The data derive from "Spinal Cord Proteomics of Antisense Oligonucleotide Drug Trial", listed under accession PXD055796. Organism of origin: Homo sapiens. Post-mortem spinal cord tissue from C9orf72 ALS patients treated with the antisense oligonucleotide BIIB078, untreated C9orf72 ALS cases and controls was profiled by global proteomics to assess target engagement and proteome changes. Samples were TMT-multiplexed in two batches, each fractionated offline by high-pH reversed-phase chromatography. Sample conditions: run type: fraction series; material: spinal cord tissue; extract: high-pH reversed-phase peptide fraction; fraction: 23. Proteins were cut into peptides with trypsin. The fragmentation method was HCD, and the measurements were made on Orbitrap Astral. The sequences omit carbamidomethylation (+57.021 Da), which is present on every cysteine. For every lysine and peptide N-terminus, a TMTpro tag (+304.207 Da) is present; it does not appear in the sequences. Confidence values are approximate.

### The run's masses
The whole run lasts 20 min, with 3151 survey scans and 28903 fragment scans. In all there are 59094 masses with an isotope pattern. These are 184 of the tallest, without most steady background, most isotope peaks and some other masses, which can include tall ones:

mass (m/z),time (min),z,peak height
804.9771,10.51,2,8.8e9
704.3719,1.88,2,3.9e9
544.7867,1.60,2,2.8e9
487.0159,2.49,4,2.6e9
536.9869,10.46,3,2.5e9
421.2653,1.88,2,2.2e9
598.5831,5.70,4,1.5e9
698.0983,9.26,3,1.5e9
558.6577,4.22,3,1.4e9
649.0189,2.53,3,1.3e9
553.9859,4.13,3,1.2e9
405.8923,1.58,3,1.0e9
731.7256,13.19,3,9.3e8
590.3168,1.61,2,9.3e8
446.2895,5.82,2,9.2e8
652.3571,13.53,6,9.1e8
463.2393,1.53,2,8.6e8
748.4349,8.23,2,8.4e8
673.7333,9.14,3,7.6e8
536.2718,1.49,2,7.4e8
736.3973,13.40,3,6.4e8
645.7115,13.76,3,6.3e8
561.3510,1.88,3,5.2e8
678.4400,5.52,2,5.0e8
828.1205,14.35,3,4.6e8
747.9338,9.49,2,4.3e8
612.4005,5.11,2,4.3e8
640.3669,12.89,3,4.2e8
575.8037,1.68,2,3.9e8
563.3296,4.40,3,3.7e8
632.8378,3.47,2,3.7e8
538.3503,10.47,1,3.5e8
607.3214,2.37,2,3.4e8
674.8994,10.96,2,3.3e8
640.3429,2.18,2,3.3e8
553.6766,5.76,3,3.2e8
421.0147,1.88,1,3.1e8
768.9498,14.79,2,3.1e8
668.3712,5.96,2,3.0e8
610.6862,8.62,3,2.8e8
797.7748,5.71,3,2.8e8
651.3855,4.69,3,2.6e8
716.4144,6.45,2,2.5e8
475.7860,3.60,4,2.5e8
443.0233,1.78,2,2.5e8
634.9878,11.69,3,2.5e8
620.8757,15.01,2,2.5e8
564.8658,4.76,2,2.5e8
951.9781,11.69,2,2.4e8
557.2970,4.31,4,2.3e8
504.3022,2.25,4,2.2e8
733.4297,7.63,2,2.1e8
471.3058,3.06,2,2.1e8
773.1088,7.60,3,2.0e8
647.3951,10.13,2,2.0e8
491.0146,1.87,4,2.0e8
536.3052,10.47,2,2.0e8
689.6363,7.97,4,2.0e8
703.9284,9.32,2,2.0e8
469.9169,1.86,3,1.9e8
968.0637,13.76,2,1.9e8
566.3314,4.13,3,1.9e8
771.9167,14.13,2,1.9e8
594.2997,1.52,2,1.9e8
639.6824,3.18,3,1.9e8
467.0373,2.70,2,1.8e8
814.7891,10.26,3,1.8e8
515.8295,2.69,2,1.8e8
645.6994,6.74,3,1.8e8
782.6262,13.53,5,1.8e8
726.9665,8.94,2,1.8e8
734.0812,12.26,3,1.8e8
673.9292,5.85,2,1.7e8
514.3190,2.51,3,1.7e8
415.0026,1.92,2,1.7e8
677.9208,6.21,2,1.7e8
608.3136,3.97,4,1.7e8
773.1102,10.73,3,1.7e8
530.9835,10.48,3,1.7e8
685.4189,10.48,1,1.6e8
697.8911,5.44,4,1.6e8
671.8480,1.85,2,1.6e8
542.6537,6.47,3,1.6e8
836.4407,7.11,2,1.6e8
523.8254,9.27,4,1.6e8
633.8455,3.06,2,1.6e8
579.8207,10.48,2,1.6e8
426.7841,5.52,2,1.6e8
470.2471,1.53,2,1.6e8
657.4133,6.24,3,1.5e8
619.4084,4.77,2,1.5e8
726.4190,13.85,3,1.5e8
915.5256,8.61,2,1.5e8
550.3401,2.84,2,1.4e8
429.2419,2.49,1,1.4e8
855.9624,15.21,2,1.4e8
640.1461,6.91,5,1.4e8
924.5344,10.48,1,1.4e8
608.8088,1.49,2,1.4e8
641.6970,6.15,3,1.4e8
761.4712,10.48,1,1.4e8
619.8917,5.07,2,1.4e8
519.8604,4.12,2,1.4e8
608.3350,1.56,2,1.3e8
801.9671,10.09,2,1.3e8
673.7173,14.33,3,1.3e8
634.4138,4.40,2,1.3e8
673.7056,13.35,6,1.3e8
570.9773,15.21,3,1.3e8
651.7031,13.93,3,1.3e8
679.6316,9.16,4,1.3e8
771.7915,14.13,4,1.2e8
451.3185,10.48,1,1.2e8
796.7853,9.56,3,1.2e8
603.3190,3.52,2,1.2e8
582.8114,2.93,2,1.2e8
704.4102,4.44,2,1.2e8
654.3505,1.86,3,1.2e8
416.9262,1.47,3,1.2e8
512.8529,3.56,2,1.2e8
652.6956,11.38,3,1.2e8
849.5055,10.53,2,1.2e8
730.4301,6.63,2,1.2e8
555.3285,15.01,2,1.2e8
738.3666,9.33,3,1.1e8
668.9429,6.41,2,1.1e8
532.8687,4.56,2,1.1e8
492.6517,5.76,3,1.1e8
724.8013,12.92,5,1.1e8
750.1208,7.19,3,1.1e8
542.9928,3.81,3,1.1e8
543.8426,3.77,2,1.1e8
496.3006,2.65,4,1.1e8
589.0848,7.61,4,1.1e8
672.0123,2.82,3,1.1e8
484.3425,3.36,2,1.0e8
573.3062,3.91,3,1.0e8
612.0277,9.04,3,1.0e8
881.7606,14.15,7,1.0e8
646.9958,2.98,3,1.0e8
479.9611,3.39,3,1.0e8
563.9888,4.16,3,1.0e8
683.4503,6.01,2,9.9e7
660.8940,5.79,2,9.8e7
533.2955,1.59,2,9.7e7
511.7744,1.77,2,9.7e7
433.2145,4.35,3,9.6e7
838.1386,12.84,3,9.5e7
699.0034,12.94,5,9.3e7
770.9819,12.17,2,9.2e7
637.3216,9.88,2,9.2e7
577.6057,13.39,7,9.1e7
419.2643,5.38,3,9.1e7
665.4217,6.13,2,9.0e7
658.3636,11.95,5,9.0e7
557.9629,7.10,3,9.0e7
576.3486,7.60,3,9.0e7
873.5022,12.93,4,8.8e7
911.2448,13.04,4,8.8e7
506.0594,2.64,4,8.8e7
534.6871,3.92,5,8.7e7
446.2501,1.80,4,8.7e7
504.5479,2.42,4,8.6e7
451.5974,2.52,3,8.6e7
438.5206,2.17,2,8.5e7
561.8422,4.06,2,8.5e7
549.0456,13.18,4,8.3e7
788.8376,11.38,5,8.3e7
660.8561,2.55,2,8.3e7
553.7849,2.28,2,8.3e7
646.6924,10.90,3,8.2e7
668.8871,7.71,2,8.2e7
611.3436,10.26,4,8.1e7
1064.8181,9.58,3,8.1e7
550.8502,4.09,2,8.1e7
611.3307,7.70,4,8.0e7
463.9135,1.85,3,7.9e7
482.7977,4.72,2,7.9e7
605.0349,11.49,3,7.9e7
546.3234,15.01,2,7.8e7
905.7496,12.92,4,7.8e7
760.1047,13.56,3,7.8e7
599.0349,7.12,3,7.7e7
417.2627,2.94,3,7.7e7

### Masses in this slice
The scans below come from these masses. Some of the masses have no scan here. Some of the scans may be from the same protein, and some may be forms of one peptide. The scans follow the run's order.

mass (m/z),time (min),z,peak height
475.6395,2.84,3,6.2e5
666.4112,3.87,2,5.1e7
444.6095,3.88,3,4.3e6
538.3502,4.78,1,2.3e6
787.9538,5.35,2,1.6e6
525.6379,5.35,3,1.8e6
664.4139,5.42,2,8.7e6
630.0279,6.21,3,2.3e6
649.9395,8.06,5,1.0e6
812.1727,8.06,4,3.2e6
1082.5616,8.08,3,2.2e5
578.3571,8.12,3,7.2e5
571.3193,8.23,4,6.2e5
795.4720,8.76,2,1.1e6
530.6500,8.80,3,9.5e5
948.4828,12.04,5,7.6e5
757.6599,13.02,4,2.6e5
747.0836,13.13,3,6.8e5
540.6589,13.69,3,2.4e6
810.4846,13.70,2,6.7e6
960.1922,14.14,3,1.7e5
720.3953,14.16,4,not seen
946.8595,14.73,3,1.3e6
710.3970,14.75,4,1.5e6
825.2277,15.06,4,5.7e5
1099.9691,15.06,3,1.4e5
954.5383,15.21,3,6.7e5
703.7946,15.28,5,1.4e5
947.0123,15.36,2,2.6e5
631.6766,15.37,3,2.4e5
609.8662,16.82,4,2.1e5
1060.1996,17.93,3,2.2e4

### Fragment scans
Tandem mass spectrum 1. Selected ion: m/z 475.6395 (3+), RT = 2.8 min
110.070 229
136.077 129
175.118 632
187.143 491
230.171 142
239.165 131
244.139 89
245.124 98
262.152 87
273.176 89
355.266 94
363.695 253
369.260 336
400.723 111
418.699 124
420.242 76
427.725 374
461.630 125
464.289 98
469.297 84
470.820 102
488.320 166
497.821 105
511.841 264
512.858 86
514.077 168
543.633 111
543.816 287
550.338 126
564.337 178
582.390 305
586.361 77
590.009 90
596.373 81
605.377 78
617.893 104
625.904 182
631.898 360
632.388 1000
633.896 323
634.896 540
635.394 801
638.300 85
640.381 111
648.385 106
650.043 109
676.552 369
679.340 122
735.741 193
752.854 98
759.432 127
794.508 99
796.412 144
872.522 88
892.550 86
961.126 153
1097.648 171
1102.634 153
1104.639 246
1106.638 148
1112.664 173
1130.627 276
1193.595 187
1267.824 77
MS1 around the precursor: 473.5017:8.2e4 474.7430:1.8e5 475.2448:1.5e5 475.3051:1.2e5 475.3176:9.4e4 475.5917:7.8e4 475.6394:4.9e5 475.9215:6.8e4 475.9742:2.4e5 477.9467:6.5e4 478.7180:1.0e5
Interpreted peaks:
| m/z | ion |
|---|---|
| 175.12 | y1 |
| 244.14 | y2-18 |
| 245.12 | y2-17 |
| 262.15 | y2 |
| 369.26 | b1(2+) |
| 469.30 | b3(2+) |
| 488.32 | y4 |
| 582.39 | b5(2+) |
| 625.90 | b6(2+) |
Putative peptide: KAELLSR
Match probability: 90%
Source protein: Anaphase-promoting complex subunit 7 (ANAPC7, Q9UJX3)

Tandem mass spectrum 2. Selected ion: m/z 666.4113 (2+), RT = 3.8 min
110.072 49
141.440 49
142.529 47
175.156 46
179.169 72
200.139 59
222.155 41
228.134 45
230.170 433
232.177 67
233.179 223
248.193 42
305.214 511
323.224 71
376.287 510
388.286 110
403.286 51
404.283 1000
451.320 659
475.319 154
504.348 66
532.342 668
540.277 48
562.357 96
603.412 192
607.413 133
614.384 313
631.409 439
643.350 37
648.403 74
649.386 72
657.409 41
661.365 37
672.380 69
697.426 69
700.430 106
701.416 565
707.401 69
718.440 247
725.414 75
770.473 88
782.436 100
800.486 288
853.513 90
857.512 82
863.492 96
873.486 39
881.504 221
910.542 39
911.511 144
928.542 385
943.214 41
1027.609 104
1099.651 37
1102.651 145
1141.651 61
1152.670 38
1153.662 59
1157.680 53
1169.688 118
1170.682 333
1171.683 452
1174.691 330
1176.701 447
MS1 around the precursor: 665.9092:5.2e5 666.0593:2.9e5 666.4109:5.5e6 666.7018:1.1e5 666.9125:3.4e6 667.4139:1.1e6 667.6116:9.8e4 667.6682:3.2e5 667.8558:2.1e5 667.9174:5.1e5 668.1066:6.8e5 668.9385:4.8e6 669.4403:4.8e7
Interpreted peaks:
| m/z | ion |
|---|---|
| 305.21 | whole tag |
| 376.29 | a1 |
| 404.28 | b1 |
| 451.32 | y1 |
| 475.32 | b2 |
| 562.36 | b3 |
| 607.41 | y3 |
| 657.41 | p-18(2+) |
| 707.40 | b4-18 |
| 725.41 | b4 |
| 770.47 | y4 |
| 782.44 | b5 |
| 853.51 | a6 |
| 857.51 | y5 |
| 863.49 | b6-18 |
| 881.50 | b6 |
| 911.51 | y6-17 |
| 928.54 | y6 |
Putative peptide: VASYGVK
Match probability: 99%
Source protein: Complement factor B (CFB, P00751)

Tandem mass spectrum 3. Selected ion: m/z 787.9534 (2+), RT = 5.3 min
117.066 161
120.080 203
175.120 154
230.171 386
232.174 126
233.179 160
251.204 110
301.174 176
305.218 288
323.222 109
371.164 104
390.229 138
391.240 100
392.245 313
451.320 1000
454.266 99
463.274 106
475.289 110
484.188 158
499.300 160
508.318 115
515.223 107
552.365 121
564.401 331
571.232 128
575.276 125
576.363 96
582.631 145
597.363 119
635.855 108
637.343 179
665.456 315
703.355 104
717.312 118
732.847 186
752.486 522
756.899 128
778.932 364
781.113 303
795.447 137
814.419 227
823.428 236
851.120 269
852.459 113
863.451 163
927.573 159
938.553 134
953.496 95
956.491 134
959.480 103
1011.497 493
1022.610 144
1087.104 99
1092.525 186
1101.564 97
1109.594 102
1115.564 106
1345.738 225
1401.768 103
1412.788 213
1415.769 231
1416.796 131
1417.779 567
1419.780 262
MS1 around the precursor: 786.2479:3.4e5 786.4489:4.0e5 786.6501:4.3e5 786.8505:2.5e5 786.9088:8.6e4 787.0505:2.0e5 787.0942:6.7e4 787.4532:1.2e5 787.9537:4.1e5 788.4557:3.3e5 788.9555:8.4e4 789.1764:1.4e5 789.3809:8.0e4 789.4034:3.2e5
Interpreted peaks:
| m/z | ion |
|---|---|
| 392.25 | b1 |
| 451.32 | y1 |
| 475.29 | b2-18 |
| 564.40 | y2 |
| 637.34 | b4 |
| 665.46 | y3 |
| 752.49 | y4 |
| 823.43 | b5 |
| 938.55 | y5 |
| 1011.50 | b7 |
Putative peptide: STGSWSTLK
Match probability: 99%
Source protein: Complement factor B (CFB, P00751)

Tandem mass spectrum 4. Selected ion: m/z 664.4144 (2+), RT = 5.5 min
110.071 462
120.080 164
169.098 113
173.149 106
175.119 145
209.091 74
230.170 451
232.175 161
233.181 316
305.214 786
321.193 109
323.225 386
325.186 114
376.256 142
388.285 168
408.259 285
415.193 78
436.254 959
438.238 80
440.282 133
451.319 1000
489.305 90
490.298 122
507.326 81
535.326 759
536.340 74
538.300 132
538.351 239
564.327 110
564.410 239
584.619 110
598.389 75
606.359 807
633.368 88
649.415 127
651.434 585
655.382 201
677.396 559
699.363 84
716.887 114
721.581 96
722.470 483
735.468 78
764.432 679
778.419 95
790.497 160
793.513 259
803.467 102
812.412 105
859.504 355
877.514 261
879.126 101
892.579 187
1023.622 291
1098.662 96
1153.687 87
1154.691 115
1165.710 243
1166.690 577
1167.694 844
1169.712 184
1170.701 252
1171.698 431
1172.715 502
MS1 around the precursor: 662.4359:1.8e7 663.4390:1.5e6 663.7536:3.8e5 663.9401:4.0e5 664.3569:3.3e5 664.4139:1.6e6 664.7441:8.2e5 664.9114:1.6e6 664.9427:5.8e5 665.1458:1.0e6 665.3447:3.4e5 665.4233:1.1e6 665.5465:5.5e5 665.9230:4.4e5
Interpreted peaks:
| m/z | ion |
|---|---|
| 305.21 | whole tag |
| 408.26 | a1 |
| 436.25 | b1 |
| 451.32 | y1 |
| 507.33 | a2 |
| 535.33 | b2 |
| 564.41 | y2 |
| 606.36 | b3 |
| 651.43 | y3 |
| 677.40 | b4 |
| 722.47 | y4 |
| 764.43 | b5 |
| 793.51 | y5 |
| 859.50 | b6-18 |
| 877.51 | b6 |
| 892.58 | y6 |
Putative peptide: MVAASIK
Match probability: 99%
Source protein: Bleomycin hydrolase (BLMH, Q13867)

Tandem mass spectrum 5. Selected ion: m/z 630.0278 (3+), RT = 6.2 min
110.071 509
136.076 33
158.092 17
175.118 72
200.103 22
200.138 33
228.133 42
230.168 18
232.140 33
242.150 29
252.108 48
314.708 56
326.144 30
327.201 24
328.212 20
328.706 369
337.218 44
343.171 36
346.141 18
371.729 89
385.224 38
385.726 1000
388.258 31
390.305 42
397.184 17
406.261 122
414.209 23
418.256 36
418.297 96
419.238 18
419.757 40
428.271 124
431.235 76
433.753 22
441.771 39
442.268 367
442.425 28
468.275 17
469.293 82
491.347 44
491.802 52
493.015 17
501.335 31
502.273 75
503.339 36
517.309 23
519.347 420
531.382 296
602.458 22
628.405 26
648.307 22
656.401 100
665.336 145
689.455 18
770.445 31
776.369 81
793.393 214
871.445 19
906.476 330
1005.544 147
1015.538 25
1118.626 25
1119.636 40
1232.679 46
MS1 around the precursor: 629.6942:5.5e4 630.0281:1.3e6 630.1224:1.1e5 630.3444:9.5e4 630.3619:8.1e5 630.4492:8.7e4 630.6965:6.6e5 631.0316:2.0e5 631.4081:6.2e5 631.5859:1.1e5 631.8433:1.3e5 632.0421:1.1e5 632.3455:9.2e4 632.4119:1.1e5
Interpreted peaks:
| m/z | ion |
|---|---|
| 110.07 | imm(H) |
| 136.08 | imm(Y) |
| 158.09 | y1-17 |
| 175.12 | y1 |
| 200.10 | int(AQ) |
| 200.14 | int(NL-28) |
| 228.13 | int(NL) |
| 232.14 | y2 |
| 242.15 | int(IQ) |
| 252.11 | int(HN) |
| 327.20 | int(NLV) |
| 328.71 | b3(2+) |
| 343.17 | y3-17 |
| 385.73 | b4(2+) |
| 406.26 | b1 |
| 414.21 | y4-17 |
| 431.24 | y4 |
| 433.75 | b5-17(2+) |
| 442.27 | b5(2+) |
| 491.35 | a2 |
| 491.80 | b6(2+) |
| 501.34 | b2-18 |
| 502.27 | y5 |
| 519.35 | b2 |
| 628.41 | a3 |
| 648.31 | y6-17 |
| 656.40 | b3 |
| 665.34 | y6 |
| 770.45 | b4 |
| 776.37 | y7-17 |
| 793.39 | y7 |
| 906.48 | y8 |
| 1005.54 | y9 |
| 1118.63 | y10 |
| 1232.68 | y11 |
Putative peptide: TLHNLVIQYAAQGR
Match probability: 99%
Source protein: Kinesin light chain 4 (KLC4, Q9NSK0)

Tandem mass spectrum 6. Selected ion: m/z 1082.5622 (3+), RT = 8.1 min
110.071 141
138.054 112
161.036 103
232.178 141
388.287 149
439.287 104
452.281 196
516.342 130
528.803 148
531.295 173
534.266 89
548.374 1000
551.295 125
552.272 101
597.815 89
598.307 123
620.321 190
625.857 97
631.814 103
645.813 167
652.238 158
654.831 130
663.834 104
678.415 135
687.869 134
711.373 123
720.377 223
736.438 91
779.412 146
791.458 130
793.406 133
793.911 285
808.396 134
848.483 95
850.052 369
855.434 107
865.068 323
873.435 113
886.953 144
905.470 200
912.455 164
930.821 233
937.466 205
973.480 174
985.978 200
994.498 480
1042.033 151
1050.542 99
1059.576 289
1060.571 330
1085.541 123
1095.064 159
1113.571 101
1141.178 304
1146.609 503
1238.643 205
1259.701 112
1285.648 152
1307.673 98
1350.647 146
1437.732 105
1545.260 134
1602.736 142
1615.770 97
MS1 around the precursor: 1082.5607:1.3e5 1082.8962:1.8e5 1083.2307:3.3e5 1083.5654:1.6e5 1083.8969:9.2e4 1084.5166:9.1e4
Interpreted peaks:
| m/z | ion |
|---|---|
| 110.07 | imm(H) |
| 452.28 | b1 |
| 548.37 | y2 |
| 551.30 | b8(2+) |
| 654.83 | b10-17(2+) |
| 711.37 | b11-17(2+) |
| 720.38 | b5-17 |
| 791.46 | y5 |
| 793.41 | b12(2+) |
| 848.48 | y6 |
| 1042.03 | b16-17(2+) |
| 1050.54 | b16(2+) |
| 1059.58 | y8 |
| 1060.57 | y8 iso1 |
| 1085.54 | b17-17(2+) |
| 1146.61 | y9 |
| 1238.64 | b9 |
| 1259.70 | y10 |
| 1307.67 | b10-18 |
Putative peptide: FNGGGHINHSIFWTNLSPNGGGEPK
Match probability: 90%
Source protein: Superoxide dismutase [Mn], mitochondrial (SOD2, P04179)

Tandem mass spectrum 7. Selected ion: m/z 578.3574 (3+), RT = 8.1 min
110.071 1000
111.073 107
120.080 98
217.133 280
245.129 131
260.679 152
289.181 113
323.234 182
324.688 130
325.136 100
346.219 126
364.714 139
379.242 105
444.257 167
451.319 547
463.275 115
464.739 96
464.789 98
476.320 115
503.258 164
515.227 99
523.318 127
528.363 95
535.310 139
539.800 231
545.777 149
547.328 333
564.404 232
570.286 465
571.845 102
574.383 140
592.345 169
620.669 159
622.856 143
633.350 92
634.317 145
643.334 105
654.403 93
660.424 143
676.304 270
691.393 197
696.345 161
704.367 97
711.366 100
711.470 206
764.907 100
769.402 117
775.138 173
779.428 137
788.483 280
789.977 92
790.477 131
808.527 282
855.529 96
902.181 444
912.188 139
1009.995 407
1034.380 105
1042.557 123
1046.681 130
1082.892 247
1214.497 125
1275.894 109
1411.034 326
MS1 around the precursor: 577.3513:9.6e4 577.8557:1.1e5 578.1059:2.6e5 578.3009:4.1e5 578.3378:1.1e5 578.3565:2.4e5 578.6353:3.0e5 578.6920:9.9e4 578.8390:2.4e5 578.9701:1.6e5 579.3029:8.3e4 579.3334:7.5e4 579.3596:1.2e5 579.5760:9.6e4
Interpreted peaks:
| m/z | ion |
|---|---|
| 110.07 | imm(H) |
| 111.07 | imm(H) iso1 |
| 120.08 | imm(F) |
| 451.32 | y1 |
| 463.28 | b5(2+) |
| 564.40 | y2 |
| 660.42 | b3 |
| 711.47 | y3 |
| 788.48 | b4 |
| 808.53 | y4 |
Putative peptide: ELLQHPFLK
Match probability: 99%
Source protein: Serine/threonine-protein kinase PAK 2 (PAK2, Q13177) (or a close relative)

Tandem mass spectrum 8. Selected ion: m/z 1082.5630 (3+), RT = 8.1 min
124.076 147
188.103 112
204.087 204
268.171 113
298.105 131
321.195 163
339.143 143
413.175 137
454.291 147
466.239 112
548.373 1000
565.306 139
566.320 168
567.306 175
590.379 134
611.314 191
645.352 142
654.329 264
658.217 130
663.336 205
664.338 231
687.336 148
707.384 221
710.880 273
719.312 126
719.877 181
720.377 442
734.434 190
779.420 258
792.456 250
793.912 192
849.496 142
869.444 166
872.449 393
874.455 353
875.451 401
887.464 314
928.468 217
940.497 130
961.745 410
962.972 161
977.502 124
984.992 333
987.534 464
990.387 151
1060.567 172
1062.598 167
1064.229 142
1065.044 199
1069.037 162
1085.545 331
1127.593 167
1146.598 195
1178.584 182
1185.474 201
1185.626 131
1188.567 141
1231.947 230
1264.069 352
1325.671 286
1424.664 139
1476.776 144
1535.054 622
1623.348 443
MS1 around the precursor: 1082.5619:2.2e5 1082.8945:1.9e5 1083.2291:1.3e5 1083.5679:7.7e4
Interpreted peaks:
| m/z | ion |
|---|---|
| 339.14 | int(NHS) |
| 548.37 | y2 |
| 566.32 | b2 |
| 611.31 | b9-17(2+) |
| 654.33 | b10-18(2+) |
| 663.34 | b10(2+) |
| 710.88 | b11-18(2+) |
| 719.88 | b11(2+) |
| 734.43 | y4 |
| 874.46 | b6 |
| 928.47 | b14-17(2+) |
| 984.99 | b15-18(2+) |
| 987.53 | b7 |
| 1085.55 | b17-17(2+) |
| 1146.60 | y9 |
| 1325.67 | b10 |
| 1623.35 | p(2+) |
Putative peptide: FNGGGHINHSIFWTNLSPNGGGEPK
Match probability: 90%
Source protein: Superoxide dismutase [Mn], mitochondrial (SOD2, P04179)

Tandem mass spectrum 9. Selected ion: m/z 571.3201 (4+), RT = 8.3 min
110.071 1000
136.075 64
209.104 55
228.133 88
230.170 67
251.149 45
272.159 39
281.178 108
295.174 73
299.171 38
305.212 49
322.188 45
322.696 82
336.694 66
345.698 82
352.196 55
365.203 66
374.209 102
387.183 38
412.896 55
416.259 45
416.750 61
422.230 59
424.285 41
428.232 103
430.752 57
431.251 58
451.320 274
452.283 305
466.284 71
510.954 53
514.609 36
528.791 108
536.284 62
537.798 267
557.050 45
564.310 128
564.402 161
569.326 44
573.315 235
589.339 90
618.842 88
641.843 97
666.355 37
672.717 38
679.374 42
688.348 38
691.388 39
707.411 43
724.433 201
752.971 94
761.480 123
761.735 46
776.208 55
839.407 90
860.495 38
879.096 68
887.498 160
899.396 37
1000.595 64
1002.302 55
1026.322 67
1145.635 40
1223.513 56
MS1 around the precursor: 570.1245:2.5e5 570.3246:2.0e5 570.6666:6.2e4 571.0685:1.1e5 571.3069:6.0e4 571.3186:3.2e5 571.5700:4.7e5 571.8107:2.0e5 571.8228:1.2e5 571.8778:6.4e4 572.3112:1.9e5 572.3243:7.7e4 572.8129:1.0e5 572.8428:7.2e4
Interpreted peaks:
| m/z | ion |
|---|---|
| 110.07 | imm(H) |
| 136.08 | imm(Y) |
| 209.10 | int(AH) |
| 251.15 | int(HL) |
| 272.16 | int(TGL) |
| 295.17 | b2(2+) |
| 305.21 | whole tag |
| 322.19 | int(AHL) |
| 336.69 | b3-18(2+) |
| 345.70 | b3(2+) |
| 365.20 | b4-18(2+) |
| 374.21 | b4(2+) |
| 424.29 | a1 |
| 428.23 | b9(3+) |
| 430.75 | b5(2+) |
| 431.25 | b5(2+) iso1 |
| 451.32 | y1 |
| 452.28 | b1 |
| 528.79 | b7-18(2+) |
| 537.80 | b7(2+) |
| 564.31 | b8-18(2+) |
| 564.40 | y2 |
| 569.33 | y6(2+) |
| 573.32 | b8(2+) |
| 589.34 | b2 |
| 641.84 | b9(2+) |
| 707.41 | y3-17 |
| 724.43 | y3 |
| 860.50 | b5 |
| 887.50 | y4 |
| 1000.60 | y5 |
| 1145.64 | b8 |
Putative peptide: FHTGLVDAHLYCLK
Match probability: 99%
Source protein: Translation initiation factor eIF2B subunit gamma (EIF2B3, Q9NR50)

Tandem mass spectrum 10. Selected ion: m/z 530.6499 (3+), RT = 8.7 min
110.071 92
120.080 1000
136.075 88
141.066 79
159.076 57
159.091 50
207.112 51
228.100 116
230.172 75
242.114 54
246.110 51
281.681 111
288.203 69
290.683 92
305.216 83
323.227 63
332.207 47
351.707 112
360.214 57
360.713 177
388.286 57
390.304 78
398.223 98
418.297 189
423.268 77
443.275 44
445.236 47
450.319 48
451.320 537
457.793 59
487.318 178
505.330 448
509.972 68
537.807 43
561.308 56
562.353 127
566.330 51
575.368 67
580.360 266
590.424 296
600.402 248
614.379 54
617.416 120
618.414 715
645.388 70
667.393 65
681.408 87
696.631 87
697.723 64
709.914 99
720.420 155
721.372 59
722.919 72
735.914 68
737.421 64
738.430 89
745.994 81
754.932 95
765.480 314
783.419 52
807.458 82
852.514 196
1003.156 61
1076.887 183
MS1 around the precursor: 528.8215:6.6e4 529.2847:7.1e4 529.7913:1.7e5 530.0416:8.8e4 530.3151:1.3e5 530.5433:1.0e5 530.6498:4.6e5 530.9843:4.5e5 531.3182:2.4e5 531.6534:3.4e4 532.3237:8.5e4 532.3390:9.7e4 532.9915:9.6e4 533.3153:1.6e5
Interpreted peaks:
| m/z | ion |
|---|---|
| 120.08 | imm(F) |
| 141.07 | int(GT-18) |
| 159.08 | int(GT) |
| 246.11 | int(SGT) |
| 281.68 | y2-18(2+) |
| 290.68 | y2(2+) |
| 305.22 | whole tag |
| 332.21 | y3-18(2+) |
| 360.71 | y4-18(2+) |
| 390.30 | a1 |
| 418.30 | b1 |
| 451.32 | y1 |
| 487.32 | b2-18 |
| 505.33 | b2 |
| 562.35 | y2-18 |
| 580.36 | y2 |
| 590.42 | a3 |
| 600.40 | b3-18 |
| 618.41 | b3 |
| 681.41 | y3 |
| 720.42 | y4-18 |
| 738.43 | y4 |
| 765.48 | b4 |
| 807.46 | y5-18 |
| 852.51 | b5 |
Putative peptide: ISIFSGTEK
Match probability: 99%
Source protein: Serine/threonine-protein kinase PAK 2 (PAK2, Q13177)

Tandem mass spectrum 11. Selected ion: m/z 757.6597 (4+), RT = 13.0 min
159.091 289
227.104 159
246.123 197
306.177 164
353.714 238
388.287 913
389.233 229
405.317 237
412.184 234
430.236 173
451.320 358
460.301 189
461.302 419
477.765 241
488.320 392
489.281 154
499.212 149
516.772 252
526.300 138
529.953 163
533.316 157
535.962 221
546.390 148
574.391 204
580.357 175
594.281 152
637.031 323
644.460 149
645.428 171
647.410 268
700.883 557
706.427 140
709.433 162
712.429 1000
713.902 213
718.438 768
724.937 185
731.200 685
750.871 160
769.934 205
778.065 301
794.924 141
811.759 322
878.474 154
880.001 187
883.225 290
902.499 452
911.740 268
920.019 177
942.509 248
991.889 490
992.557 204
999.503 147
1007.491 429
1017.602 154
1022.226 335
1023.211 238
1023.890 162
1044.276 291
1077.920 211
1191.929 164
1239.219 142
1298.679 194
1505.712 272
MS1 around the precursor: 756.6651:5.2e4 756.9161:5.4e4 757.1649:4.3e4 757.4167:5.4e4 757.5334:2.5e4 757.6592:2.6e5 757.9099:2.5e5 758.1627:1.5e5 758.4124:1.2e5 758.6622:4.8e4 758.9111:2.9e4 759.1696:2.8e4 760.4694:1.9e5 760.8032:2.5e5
Interpreted peaks:
| m/z | ion |
|---|---|
| 159.09 | imm(W) |
| 412.18 | int(PEAN) |
| 488.32 | y4 |
| 499.21 | int(PEANS) |
| 647.41 | b4 |
| 706.43 | int(CLK) |
| 712.43 | b8(2+) |
| 718.44 | b5 |
| 878.47 | b6 |
| 1007.49 | y8 |
| 1505.71 | y13 |
Putative peptide: ASALACLKVPEANSSWMDTVIR
Match probability: 90%
Source protein: Dihydrolipoyllysine-residue acetyltransferase component of pyruvate dehydrogenase complex, mitochondrial (DLAT, P10515)

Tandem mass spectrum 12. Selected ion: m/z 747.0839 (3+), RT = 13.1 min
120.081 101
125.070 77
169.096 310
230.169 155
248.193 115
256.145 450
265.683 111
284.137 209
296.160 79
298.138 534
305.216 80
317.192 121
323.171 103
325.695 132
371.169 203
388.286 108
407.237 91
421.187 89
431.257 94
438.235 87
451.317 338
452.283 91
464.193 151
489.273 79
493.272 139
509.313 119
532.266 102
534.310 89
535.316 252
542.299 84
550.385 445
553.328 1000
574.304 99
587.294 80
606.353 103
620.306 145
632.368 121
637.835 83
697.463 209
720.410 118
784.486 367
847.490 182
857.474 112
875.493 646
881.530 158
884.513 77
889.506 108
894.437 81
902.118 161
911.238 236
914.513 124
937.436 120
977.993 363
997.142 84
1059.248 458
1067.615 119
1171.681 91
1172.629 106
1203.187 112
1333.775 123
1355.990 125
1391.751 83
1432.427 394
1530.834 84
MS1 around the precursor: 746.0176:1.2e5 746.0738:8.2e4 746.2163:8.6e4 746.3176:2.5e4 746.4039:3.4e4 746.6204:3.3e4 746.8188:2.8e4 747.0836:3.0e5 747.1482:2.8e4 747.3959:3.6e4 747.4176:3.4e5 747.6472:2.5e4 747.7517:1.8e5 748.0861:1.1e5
Interpreted peaks:
| m/z | ion |
|---|---|
| 120.08 | imm(F) |
| 296.16 | int(TPP) |
| 298.14 | int(PAE) |
| 323.17 | int(PPQ) |
| 371.17 | int(PWS) |
| 421.19 | int(WSF) |
| 451.32 | y1 |
| 452.28 | b1 |
| 534.31 | y6(2+) |
| 535.32 | b2-18 |
| 550.39 | y2 |
| 553.33 | b2 |
| 632.37 | b3-18 |
| 697.46 | y3 |
| 784.49 | y4 |
| 847.49 | a5 |
| 857.47 | b5-18 |
| 875.49 | b5 |
| 1067.62 | y6 |
| 1172.63 | b8 |
Putative peptide: FTPPQPAEPWSFVK
Match probability: 99%
Source protein: Liver carboxylesterase 1 (CES1, P23141)

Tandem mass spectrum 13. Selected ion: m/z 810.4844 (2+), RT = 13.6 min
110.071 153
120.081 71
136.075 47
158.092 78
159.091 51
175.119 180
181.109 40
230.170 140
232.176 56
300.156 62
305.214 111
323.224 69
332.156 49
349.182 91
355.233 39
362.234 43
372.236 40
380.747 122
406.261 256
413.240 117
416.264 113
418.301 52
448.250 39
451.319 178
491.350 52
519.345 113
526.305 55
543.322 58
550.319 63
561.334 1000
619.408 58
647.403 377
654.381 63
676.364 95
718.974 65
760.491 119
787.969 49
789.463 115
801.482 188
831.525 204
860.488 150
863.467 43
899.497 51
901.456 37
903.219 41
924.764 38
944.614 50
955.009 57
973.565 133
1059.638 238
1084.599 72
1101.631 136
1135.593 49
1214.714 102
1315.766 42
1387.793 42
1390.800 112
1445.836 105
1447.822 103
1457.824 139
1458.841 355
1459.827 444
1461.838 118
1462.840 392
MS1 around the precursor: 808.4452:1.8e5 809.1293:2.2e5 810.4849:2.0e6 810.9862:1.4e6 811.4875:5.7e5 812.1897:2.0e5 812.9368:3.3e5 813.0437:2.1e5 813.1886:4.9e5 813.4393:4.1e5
Interpreted peaks:
| m/z | ion |
|---|---|
| 158.09 | y1-17 |
| 175.12 | y1 |
| 300.16 | int(ALD) |
| 305.21 | whole tag |
| 332.16 | y3-17 |
| 349.18 | y3 |
| 355.23 | int(LQL) |
| 406.26 | b1 |
| 413.24 | int(LALD) |
| 448.25 | y4 |
| 491.35 | a2 |
| 519.35 | b2 |
| 543.32 | y5-18 |
| 561.33 | y5 |
| 619.41 | a3 |
| 647.40 | b3 |
| 676.36 | y6 |
| 760.49 | b4 |
| 801.48 | p-18(2+) |
| 831.53 | b5 |
| 860.49 | y8 |
| 944.61 | b6 |
| 973.57 | y9 |
| 1059.64 | b7 |
| 1084.60 | y10-17 |
| 1101.63 | y10 |
| 1214.71 | y11 |
Putative peptide: TLQLALDLVSSR
Match probability: 99%
Source protein: Coatomer subunit beta (COPB1, P53618)

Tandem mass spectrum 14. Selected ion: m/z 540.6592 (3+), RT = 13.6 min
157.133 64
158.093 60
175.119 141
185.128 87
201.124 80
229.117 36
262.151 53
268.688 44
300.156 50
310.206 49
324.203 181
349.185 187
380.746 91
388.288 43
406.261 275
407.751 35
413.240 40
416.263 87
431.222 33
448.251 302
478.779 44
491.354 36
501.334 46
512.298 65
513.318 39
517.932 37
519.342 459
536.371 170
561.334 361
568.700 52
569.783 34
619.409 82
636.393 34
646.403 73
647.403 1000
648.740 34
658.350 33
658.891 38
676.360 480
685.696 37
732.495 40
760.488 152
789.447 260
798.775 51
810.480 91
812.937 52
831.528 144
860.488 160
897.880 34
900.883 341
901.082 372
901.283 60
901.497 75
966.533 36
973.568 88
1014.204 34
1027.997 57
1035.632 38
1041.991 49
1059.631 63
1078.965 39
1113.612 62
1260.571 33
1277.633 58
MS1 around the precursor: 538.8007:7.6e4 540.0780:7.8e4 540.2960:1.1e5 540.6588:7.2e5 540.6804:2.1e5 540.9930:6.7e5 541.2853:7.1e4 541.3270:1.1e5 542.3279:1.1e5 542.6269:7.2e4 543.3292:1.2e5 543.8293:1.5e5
Same neutral mass as scan 13, in a different charge state and at about the same time. Shared peaks include scan 13's b7, y1, y3, y4, y5, y6, y8 and y9.
Interpreted peaks:
| m/z | ion |
|---|---|
| 157.13 | int(LA-28) |
| 158.09 | y1-17 |
| 175.12 | y1 |
| 185.13 | int(LA) |
| 201.12 | int(LD-28) |
| 229.12 | int(LD) |
| 262.15 | y2 |
| 300.16 | int(ALD) |
| 349.19 | y3 |
| 406.26 | b1 |
| 413.24 | int(LALD) |
| 431.22 | y4-17 |
| 448.25 | y4 |
| 478.78 | y9-17(2+) |
| 491.35 | a2 |
| 501.33 | b2-18 |
| 519.34 | b2 |
| 561.33 | y5 |
| 619.41 | a3 |
| 647.40 | b3 |
| 658.35 | y6-18 |
| 676.36 | y6 |
| 732.50 | a4 |
| 760.49 | b4 |
| 789.45 | y7 |
| 810.48 | p(2+) |
| 831.53 | b5 |
| 860.49 | y8 |
| 973.57 | y9 |
| 1059.63 | b7 |
Putative peptide: TLQLALDLVSSR
Match probability: 99%
Source protein: Coatomer subunit beta (COPB1, P53618)

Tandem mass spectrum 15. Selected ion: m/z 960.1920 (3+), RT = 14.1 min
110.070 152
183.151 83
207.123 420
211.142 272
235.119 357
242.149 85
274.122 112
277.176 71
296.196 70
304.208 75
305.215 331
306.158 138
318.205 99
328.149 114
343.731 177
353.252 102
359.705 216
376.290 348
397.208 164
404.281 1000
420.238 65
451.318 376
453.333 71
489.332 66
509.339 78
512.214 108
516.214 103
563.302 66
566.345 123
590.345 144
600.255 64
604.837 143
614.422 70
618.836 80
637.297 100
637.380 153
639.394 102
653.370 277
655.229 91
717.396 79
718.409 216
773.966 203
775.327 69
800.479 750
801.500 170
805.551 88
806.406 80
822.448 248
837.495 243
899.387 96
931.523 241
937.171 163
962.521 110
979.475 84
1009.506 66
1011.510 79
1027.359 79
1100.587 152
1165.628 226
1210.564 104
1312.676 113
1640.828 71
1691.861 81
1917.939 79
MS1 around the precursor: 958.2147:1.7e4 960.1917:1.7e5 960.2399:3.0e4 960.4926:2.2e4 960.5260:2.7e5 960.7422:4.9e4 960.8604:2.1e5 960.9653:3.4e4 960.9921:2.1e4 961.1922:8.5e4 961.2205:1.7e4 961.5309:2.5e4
Interpreted peaks:
| m/z | ion |
|---|---|
| 110.07 | imm(H) |
| 305.22 | whole tag |
| 376.29 | a1 |
| 397.21 | int(PLAD) |
| 404.28 | b1 |
| 451.32 | y1 |
| 566.35 | y2 |
| 614.42 | b3 |
| 618.84 | b9(2+) |
| 637.38 | y3 |
| 800.48 | b5 |
| 837.50 | y5 |
| 931.52 | b6 |
| 1165.63 | b8 |
Putative peptide: VPLADMPHAPIGLYFDTVADK
Match probability: 99%
Source protein: Dual specificity protein phosphatase 14 (DUSP14, O95147)

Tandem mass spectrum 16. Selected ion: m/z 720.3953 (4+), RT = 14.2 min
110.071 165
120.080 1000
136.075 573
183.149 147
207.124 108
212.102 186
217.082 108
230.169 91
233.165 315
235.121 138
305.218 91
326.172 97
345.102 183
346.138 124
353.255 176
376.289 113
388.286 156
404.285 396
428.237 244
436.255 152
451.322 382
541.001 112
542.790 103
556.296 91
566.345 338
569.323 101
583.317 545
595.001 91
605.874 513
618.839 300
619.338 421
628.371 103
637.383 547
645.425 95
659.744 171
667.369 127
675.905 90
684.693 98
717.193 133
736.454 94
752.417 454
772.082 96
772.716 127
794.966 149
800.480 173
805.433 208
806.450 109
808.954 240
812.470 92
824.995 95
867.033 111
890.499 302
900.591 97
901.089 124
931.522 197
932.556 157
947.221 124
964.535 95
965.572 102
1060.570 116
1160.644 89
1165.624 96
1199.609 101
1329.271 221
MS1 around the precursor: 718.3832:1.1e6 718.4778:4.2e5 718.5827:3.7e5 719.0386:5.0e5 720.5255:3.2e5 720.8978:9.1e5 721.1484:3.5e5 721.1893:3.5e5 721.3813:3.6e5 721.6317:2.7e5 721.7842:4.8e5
Same neutral mass as scan 15, in a different charge state and at about the same time. Recurring here: that scan's b1, b5, b6, b8, b9(2+), y1, y2 and y3.
Interpreted peaks:
| m/z | ion |
|---|---|
| 110.07 | imm(H) |
| 120.08 | imm(F) |
| 136.08 | imm(Y) |
| 217.08 | int(DT) |
| 376.29 | a1 |
| 404.29 | b1 |
| 451.32 | y1 |
| 566.35 | y2 |
| 583.32 | b8(2+) |
| 618.84 | b9(2+) |
| 619.34 | b9(2+) iso1 |
| 637.38 | y3 |
| 667.37 | b10(2+) |
| 736.45 | y4 |
| 752.42 | b12(2+) |
| 800.48 | b5 |
| 808.95 | b13(2+) |
| 890.50 | b14(2+) |
| 931.52 | b6 |
| 1165.62 | b8 |
Putative peptide: VPLADMPHAPIGLYFDTVADK
Match probability: 99%
Source protein: Dual specificity protein phosphatase 14 (DUSP14, O95147)

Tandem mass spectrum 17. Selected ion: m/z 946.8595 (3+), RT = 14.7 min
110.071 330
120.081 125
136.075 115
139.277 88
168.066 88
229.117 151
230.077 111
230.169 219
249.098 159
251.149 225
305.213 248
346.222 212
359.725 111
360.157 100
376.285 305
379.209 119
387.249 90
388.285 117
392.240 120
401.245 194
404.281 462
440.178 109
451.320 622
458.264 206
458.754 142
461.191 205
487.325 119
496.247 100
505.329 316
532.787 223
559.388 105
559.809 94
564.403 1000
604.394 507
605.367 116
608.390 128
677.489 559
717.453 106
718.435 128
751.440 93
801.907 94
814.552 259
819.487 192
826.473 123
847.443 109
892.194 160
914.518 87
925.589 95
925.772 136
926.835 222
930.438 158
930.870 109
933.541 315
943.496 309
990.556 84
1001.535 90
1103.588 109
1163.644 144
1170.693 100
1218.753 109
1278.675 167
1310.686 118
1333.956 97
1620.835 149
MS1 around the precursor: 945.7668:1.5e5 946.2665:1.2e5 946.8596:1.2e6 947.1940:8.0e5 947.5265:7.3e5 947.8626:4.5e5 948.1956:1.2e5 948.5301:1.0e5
Interpreted peaks:
| m/z | ion |
|---|---|
| 110.07 | imm(H) |
| 136.08 | imm(Y) |
| 229.12 | int(DL) |
| 230.08 | int(ND) |
| 251.15 | int(HI) |
| 305.21 | whole tag |
| 376.29 | a1 |
| 379.21 | int(LQH) |
| 404.28 | b1 |
| 451.32 | y1 |
| 487.33 | b2-18 |
| 505.33 | b2 |
| 564.40 | y2 |
| 604.39 | b3 |
| 677.49 | y3 |
| 718.44 | b4 |
| 814.55 | y4 |
| 819.49 | b5 |
| 925.59 | y5-17 |
| 933.54 | b6 |
| 1001.54 | y14-18(2+) |
| 1163.64 | b8 |
| 1218.75 | y7 |
| 1278.68 | b9 |
| 1620.84 | b12 |
Putative peptide: VTVNTNMVDLNDYLQHILK
Match probability: 99%
Source protein: Coatomer subunit beta (COPB1, P53618)

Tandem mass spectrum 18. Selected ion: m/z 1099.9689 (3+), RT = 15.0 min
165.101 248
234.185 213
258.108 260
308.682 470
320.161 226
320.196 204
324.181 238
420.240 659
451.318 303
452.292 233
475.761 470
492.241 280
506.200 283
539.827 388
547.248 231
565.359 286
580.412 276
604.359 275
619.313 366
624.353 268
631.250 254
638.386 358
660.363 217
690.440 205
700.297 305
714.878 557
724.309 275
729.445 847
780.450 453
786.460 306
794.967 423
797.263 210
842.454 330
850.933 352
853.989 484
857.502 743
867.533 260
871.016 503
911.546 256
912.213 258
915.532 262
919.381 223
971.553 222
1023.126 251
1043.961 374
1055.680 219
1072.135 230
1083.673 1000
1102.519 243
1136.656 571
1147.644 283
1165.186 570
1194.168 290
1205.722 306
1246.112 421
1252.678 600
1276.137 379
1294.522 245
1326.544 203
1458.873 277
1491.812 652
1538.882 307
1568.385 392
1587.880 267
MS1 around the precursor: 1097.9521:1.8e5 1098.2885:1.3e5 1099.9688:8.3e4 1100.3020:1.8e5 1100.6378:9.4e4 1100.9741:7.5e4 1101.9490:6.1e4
Interpreted peaks:
| m/z | ion |
|---|---|
| 420.24 | b1 |
| 451.32 | y1 |
| 690.44 | int(TVGK) |
| 729.45 | b4 |
| 780.45 | y4-18 |
| 786.46 | b5 |
| 857.50 | b6 |
| 911.55 | y5 |
| 971.55 | y12(2+) |
| 1055.68 | a8 |
| 1072.14 | b15(2+) |
| 1083.67 | b8 |
| 1136.66 | b16(2+) |
| 1194.17 | b17(2+) |
| 1252.68 | y8 |
| 1538.88 | b12-18 |
Putative peptide: DVPIGAIICITVGKPEDIEAFK
Match probability: 99%
Source protein: Dihydrolipoyllysine-residue acetyltransferase component of pyruvate dehydrogenase complex, mitochondrial (DLAT, P10515)

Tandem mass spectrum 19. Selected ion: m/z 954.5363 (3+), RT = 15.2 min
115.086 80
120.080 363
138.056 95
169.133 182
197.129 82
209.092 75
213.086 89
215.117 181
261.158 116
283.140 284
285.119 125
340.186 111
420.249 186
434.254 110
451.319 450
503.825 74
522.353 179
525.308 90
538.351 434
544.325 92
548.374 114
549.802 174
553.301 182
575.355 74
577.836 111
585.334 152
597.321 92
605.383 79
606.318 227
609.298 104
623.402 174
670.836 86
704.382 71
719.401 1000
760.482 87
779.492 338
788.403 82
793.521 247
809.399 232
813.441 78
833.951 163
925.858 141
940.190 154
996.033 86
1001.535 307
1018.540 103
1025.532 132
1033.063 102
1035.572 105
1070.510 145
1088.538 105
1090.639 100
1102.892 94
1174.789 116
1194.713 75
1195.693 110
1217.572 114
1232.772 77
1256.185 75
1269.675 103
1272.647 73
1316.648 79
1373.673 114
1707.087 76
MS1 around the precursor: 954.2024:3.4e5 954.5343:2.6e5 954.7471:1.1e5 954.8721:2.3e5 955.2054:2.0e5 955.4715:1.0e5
Interpreted peaks:
| m/z | ion |
|---|---|
| 283.14 | int(PGQ) |
| 451.32 | y1 |
| 538.35 | y2 |
| 553.30 | int(PVLEN) |
| 606.32 | b2 |
| 719.40 | b3 |
| 779.49 | y4 |
| 1001.54 | b6 |
| 1090.64 | y7-17 |
Putative peptide: DWLPGQPVLENLSQSIQLSK picked at isotope +1
Match probability: 70%
Runners-up: DWLPGQPVLEN(+0.98)LSQSIQLSK - 10%; DWLPGQPVLENLSQ(+0.98)SIQLSK - 5%
Deamidation and a 13C precursor both add about 1 Da.
Source protein: Toll-like receptor 7 (TLR7, Q9NYK1)

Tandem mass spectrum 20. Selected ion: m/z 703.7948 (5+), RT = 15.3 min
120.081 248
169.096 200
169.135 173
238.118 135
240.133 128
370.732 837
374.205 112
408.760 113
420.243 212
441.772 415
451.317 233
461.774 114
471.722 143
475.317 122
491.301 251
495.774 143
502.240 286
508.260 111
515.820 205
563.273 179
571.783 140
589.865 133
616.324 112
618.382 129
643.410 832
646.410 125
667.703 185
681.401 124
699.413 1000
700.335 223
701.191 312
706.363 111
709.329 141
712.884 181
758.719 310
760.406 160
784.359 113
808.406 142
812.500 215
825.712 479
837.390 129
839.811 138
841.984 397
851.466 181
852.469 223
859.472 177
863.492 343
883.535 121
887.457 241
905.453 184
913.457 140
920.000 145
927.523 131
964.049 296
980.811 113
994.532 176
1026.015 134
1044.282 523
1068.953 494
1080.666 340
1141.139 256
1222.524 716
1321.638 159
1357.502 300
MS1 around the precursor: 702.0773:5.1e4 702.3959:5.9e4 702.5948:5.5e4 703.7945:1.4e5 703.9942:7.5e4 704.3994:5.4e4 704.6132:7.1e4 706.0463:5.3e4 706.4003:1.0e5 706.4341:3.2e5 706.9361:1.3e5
Interpreted peaks:
| m/z | ion |
|---|---|
| 120.08 | imm(F) |
| 240.13 | int(APA) |
| 475.32 | b2 |
| 643.41 | b4 |
| 681.40 | y6-18 |
| 699.41 | y6 |
| 812.50 | y7 |
| 863.49 | y16(2+) |
| 927.52 | y8 |
| 1080.67 | b9 |
Putative peptide: VAPAPAAVVPPTGPGMAPVPTGVFTDIPISNIR picked at isotope +1
Match probability: 60%
Runners-up: other - 40%
Source protein: Dihydrolipoyllysine-residue acetyltransferase component of pyruvate dehydrogenase complex, mitochondrial (DLAT, P10515), if the peptide is right

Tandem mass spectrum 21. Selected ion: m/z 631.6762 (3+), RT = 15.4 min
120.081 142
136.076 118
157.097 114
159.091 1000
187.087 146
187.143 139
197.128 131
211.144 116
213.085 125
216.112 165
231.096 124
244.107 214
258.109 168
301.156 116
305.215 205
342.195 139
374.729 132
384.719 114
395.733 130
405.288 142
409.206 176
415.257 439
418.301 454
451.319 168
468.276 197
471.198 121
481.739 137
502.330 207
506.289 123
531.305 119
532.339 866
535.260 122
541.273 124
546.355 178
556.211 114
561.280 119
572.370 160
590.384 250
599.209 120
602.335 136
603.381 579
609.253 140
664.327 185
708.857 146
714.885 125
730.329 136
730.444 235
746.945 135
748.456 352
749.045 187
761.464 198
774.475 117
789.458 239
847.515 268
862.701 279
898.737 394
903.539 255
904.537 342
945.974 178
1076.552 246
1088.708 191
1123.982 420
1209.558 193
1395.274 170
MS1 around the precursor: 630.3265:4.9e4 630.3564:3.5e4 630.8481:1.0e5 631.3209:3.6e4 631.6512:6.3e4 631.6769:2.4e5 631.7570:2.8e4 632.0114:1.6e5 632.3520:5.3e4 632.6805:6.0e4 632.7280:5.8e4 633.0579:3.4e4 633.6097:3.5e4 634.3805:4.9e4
Interpreted peaks:
| m/z | ion |
|---|---|
| 159.09 | imm(W) |
| 305.22 | whole tag |
| 418.30 | b1 |
| 561.28 | y4 |
| 572.37 | b3-18 |
| 590.38 | b3 |
| 730.44 | b5-18 |
| 748.46 | b5 |
| 847.52 | b6 |
| 904.54 | b7 |
Putative peptide: LTAASVGVQGSGWGWL
Match probability: 85%
Runners-up: other - 15%
Source protein: Superoxide dismutase [Mn], mitochondrial (SOD2, P04179)

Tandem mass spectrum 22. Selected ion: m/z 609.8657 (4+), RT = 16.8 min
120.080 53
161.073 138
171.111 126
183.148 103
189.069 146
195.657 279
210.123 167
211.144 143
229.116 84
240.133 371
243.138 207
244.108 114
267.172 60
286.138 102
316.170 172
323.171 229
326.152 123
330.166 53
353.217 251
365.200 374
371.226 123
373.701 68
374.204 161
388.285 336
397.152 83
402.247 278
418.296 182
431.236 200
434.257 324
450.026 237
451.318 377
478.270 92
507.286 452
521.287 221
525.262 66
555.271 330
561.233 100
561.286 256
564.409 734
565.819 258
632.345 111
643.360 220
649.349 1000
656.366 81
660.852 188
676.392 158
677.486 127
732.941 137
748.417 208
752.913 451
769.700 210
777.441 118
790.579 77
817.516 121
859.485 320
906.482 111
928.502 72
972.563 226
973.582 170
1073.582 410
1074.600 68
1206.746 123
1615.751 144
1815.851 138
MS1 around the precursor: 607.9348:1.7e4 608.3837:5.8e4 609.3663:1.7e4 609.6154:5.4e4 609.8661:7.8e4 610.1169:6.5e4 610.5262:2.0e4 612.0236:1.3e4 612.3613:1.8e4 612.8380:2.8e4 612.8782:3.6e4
Interpreted peaks:
| m/z | ion |
|---|---|
| 286.14 | int(IDG) |
| 434.26 | b1 |
| 451.32 | y1 |
| 521.29 | b2 |
| 564.41 | y2 |
| 649.35 | b3 |
| 677.49 | y3 |
| 790.58 | y4 |
| 859.49 | b5 |
| 972.56 | b6 |
| 1206.75 | y8 |
Putative peptide: ESQPLLGTVIDGMLLLK picked at isotope +1
Match probability: 99%
Source protein: Liver carboxylesterase 1 (CES1, P23141)

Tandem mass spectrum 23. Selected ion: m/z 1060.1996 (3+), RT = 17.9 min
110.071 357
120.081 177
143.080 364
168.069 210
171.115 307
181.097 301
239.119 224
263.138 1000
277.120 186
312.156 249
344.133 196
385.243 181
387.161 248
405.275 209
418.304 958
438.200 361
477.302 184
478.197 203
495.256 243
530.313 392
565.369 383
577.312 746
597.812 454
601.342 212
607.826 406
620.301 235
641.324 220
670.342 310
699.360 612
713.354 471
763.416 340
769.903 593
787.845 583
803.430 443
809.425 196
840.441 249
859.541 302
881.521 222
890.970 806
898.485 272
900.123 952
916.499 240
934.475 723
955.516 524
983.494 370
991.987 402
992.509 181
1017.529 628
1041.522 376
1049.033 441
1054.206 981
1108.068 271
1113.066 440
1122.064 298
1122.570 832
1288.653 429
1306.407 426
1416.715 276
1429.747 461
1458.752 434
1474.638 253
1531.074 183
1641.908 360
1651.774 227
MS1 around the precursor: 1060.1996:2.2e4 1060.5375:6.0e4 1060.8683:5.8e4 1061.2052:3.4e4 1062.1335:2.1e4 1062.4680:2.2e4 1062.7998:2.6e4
Interpreted peaks:
| m/z | ion |
|---|---|
| 110.07 | imm(H) |
| 120.08 | imm(F) |
| 263.14 | y2 |
| 418.30 | b1 |
| 565.37 | b2 |
| 713.35 | b9(2+) |
| 769.90 | b10(2+) |
| 890.97 | b12(2+) |
| 934.48 | b13(2+) |
| 955.52 | b5 |
| 983.49 | b14-17(2+) |
| 991.99 | b14(2+) |
| 1054.21 | p-18(3+) |
| 1113.07 | b16-18(2+) |
| 1122.06 | b16(2+) |
| 1288.65 | b8 |
| 1458.75 | b23(2+) |
Putative peptide: LFDQFFGEHLLESDLFPTSTSLSPF
Match probability: 90%
Source protein: Alpha-crystallin B chain (CRYAB, P02511)

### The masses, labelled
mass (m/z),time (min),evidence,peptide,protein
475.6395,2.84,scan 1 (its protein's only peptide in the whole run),KAELLSR,ANAPC7 (rests on one peptide)
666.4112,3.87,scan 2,VASYGVK,CFB
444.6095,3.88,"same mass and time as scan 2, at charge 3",VASYGVK,CFB
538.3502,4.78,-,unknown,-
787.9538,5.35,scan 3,STGSWSTLK,CFB
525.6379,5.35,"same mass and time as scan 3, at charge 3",STGSWSTLK,CFB
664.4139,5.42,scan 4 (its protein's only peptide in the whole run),MVAASIK,BLMH (rests on one peptide)
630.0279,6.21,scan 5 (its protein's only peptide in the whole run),TLHNLVIQYAAQGR,KLC4 (rests on one peptide)
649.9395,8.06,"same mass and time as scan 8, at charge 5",FNGGGHINHSIFWTNLSPNGGGEPK,SOD2
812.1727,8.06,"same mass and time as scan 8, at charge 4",FNGGGHINHSIFWTNLSPNGGGEPK,SOD2
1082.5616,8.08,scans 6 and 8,FNGGGHINHSIFWTNLSPNGGGEPK,SOD2
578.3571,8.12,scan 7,ELLQHPFLK,PAK2 (or a close relative)
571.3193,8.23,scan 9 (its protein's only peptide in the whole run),FHTGLVDAHLYCLK,EIF2B3 (rests on one peptide)
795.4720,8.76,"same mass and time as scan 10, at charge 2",ISIFSGTEK,PAK2
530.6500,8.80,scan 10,ISIFSGTEK,PAK2
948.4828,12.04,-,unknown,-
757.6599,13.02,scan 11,ASALACLKVPEANSSWMDTVIR,DLAT
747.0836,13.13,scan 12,FTPPQPAEPWSFVK,CES1
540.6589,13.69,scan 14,TLQLALDLVSSR,COPB1
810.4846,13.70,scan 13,TLQLALDLVSSR,COPB1
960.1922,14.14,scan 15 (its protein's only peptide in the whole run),VPLADMPHAPIGLYFDTVADK,DUSP14 (rests on one peptide)
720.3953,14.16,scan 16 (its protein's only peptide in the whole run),VPLADMPHAPIGLYFDTVADK,DUSP14 (rests on one peptide)
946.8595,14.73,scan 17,VTVNTNMVDLNDYLQHILK,COPB1
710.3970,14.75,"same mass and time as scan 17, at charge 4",VTVNTNMVDLNDYLQHILK,COPB1
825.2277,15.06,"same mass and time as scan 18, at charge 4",DVPIGAIICITVGKPEDIEAFK,DLAT
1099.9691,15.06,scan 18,DVPIGAIICITVGKPEDIEAFK,DLAT
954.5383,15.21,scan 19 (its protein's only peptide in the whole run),DWLPGQPVLENLSQSIQLSK picked at isotope +1 (uncertain),TLR7 (rests on one peptide)
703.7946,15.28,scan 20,VAPAPAAVVPPTGPGMAPVPTGVFTDIPISNIR picked at isotope +1 (uncertain),"DLAT, if the peptide is right"
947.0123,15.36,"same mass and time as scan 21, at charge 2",LTAASVGVQGSGWGWL,SOD2
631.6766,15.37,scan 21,LTAASVGVQGSGWGWL,SOD2
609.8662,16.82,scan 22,ESQPLLGTVIDGMLLLK picked at isotope +1,CES1
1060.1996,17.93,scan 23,LFDQFFGEHLLESDLFPTSTSLSPF,CRYAB

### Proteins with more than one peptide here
- Scans 2 and 3: 2 peptides of Complement factor B (CFB, P00751). These scans cover residues 78-86 and 300-306 of its 764 residues.
- Scans 6, 8 and 21: 2 peptides of Superoxide dismutase [Mn], mitochondrial (SOD2, P04179). These scans cover residues 90-114 and 135-150 of its 222 residues.
- Scans 7 and 10: 2 peptides of Serine/threonine-protein kinase PAK 2 (PAK2, Q13177). These scans cover residues 54-62 and 493-501 of its 524 residues. 1 of the peptides could also come from a close relative.
- Scans 11 and 18: 2 peptides of Dihydrolipoyllysine-residue acetyltransferase component of pyruvate dehydrogenase complex, mitochondrial (DLAT, P10515). These scans cover residues 156-177 and 483-504 of its 647 residues. Scan 20 may belong here too.
- Scans 12 and 22: 2 peptides of Liver carboxylesterase 1 (CES1, P23141). These scans cover residues 65-78 and 314-330 of its 567 residues.
- Scans 13, 14 and 17: 2 peptides of Coatomer subunit beta (COPB1, P53618). These scans cover residues 340-351 and 853-871 of its 953 residues.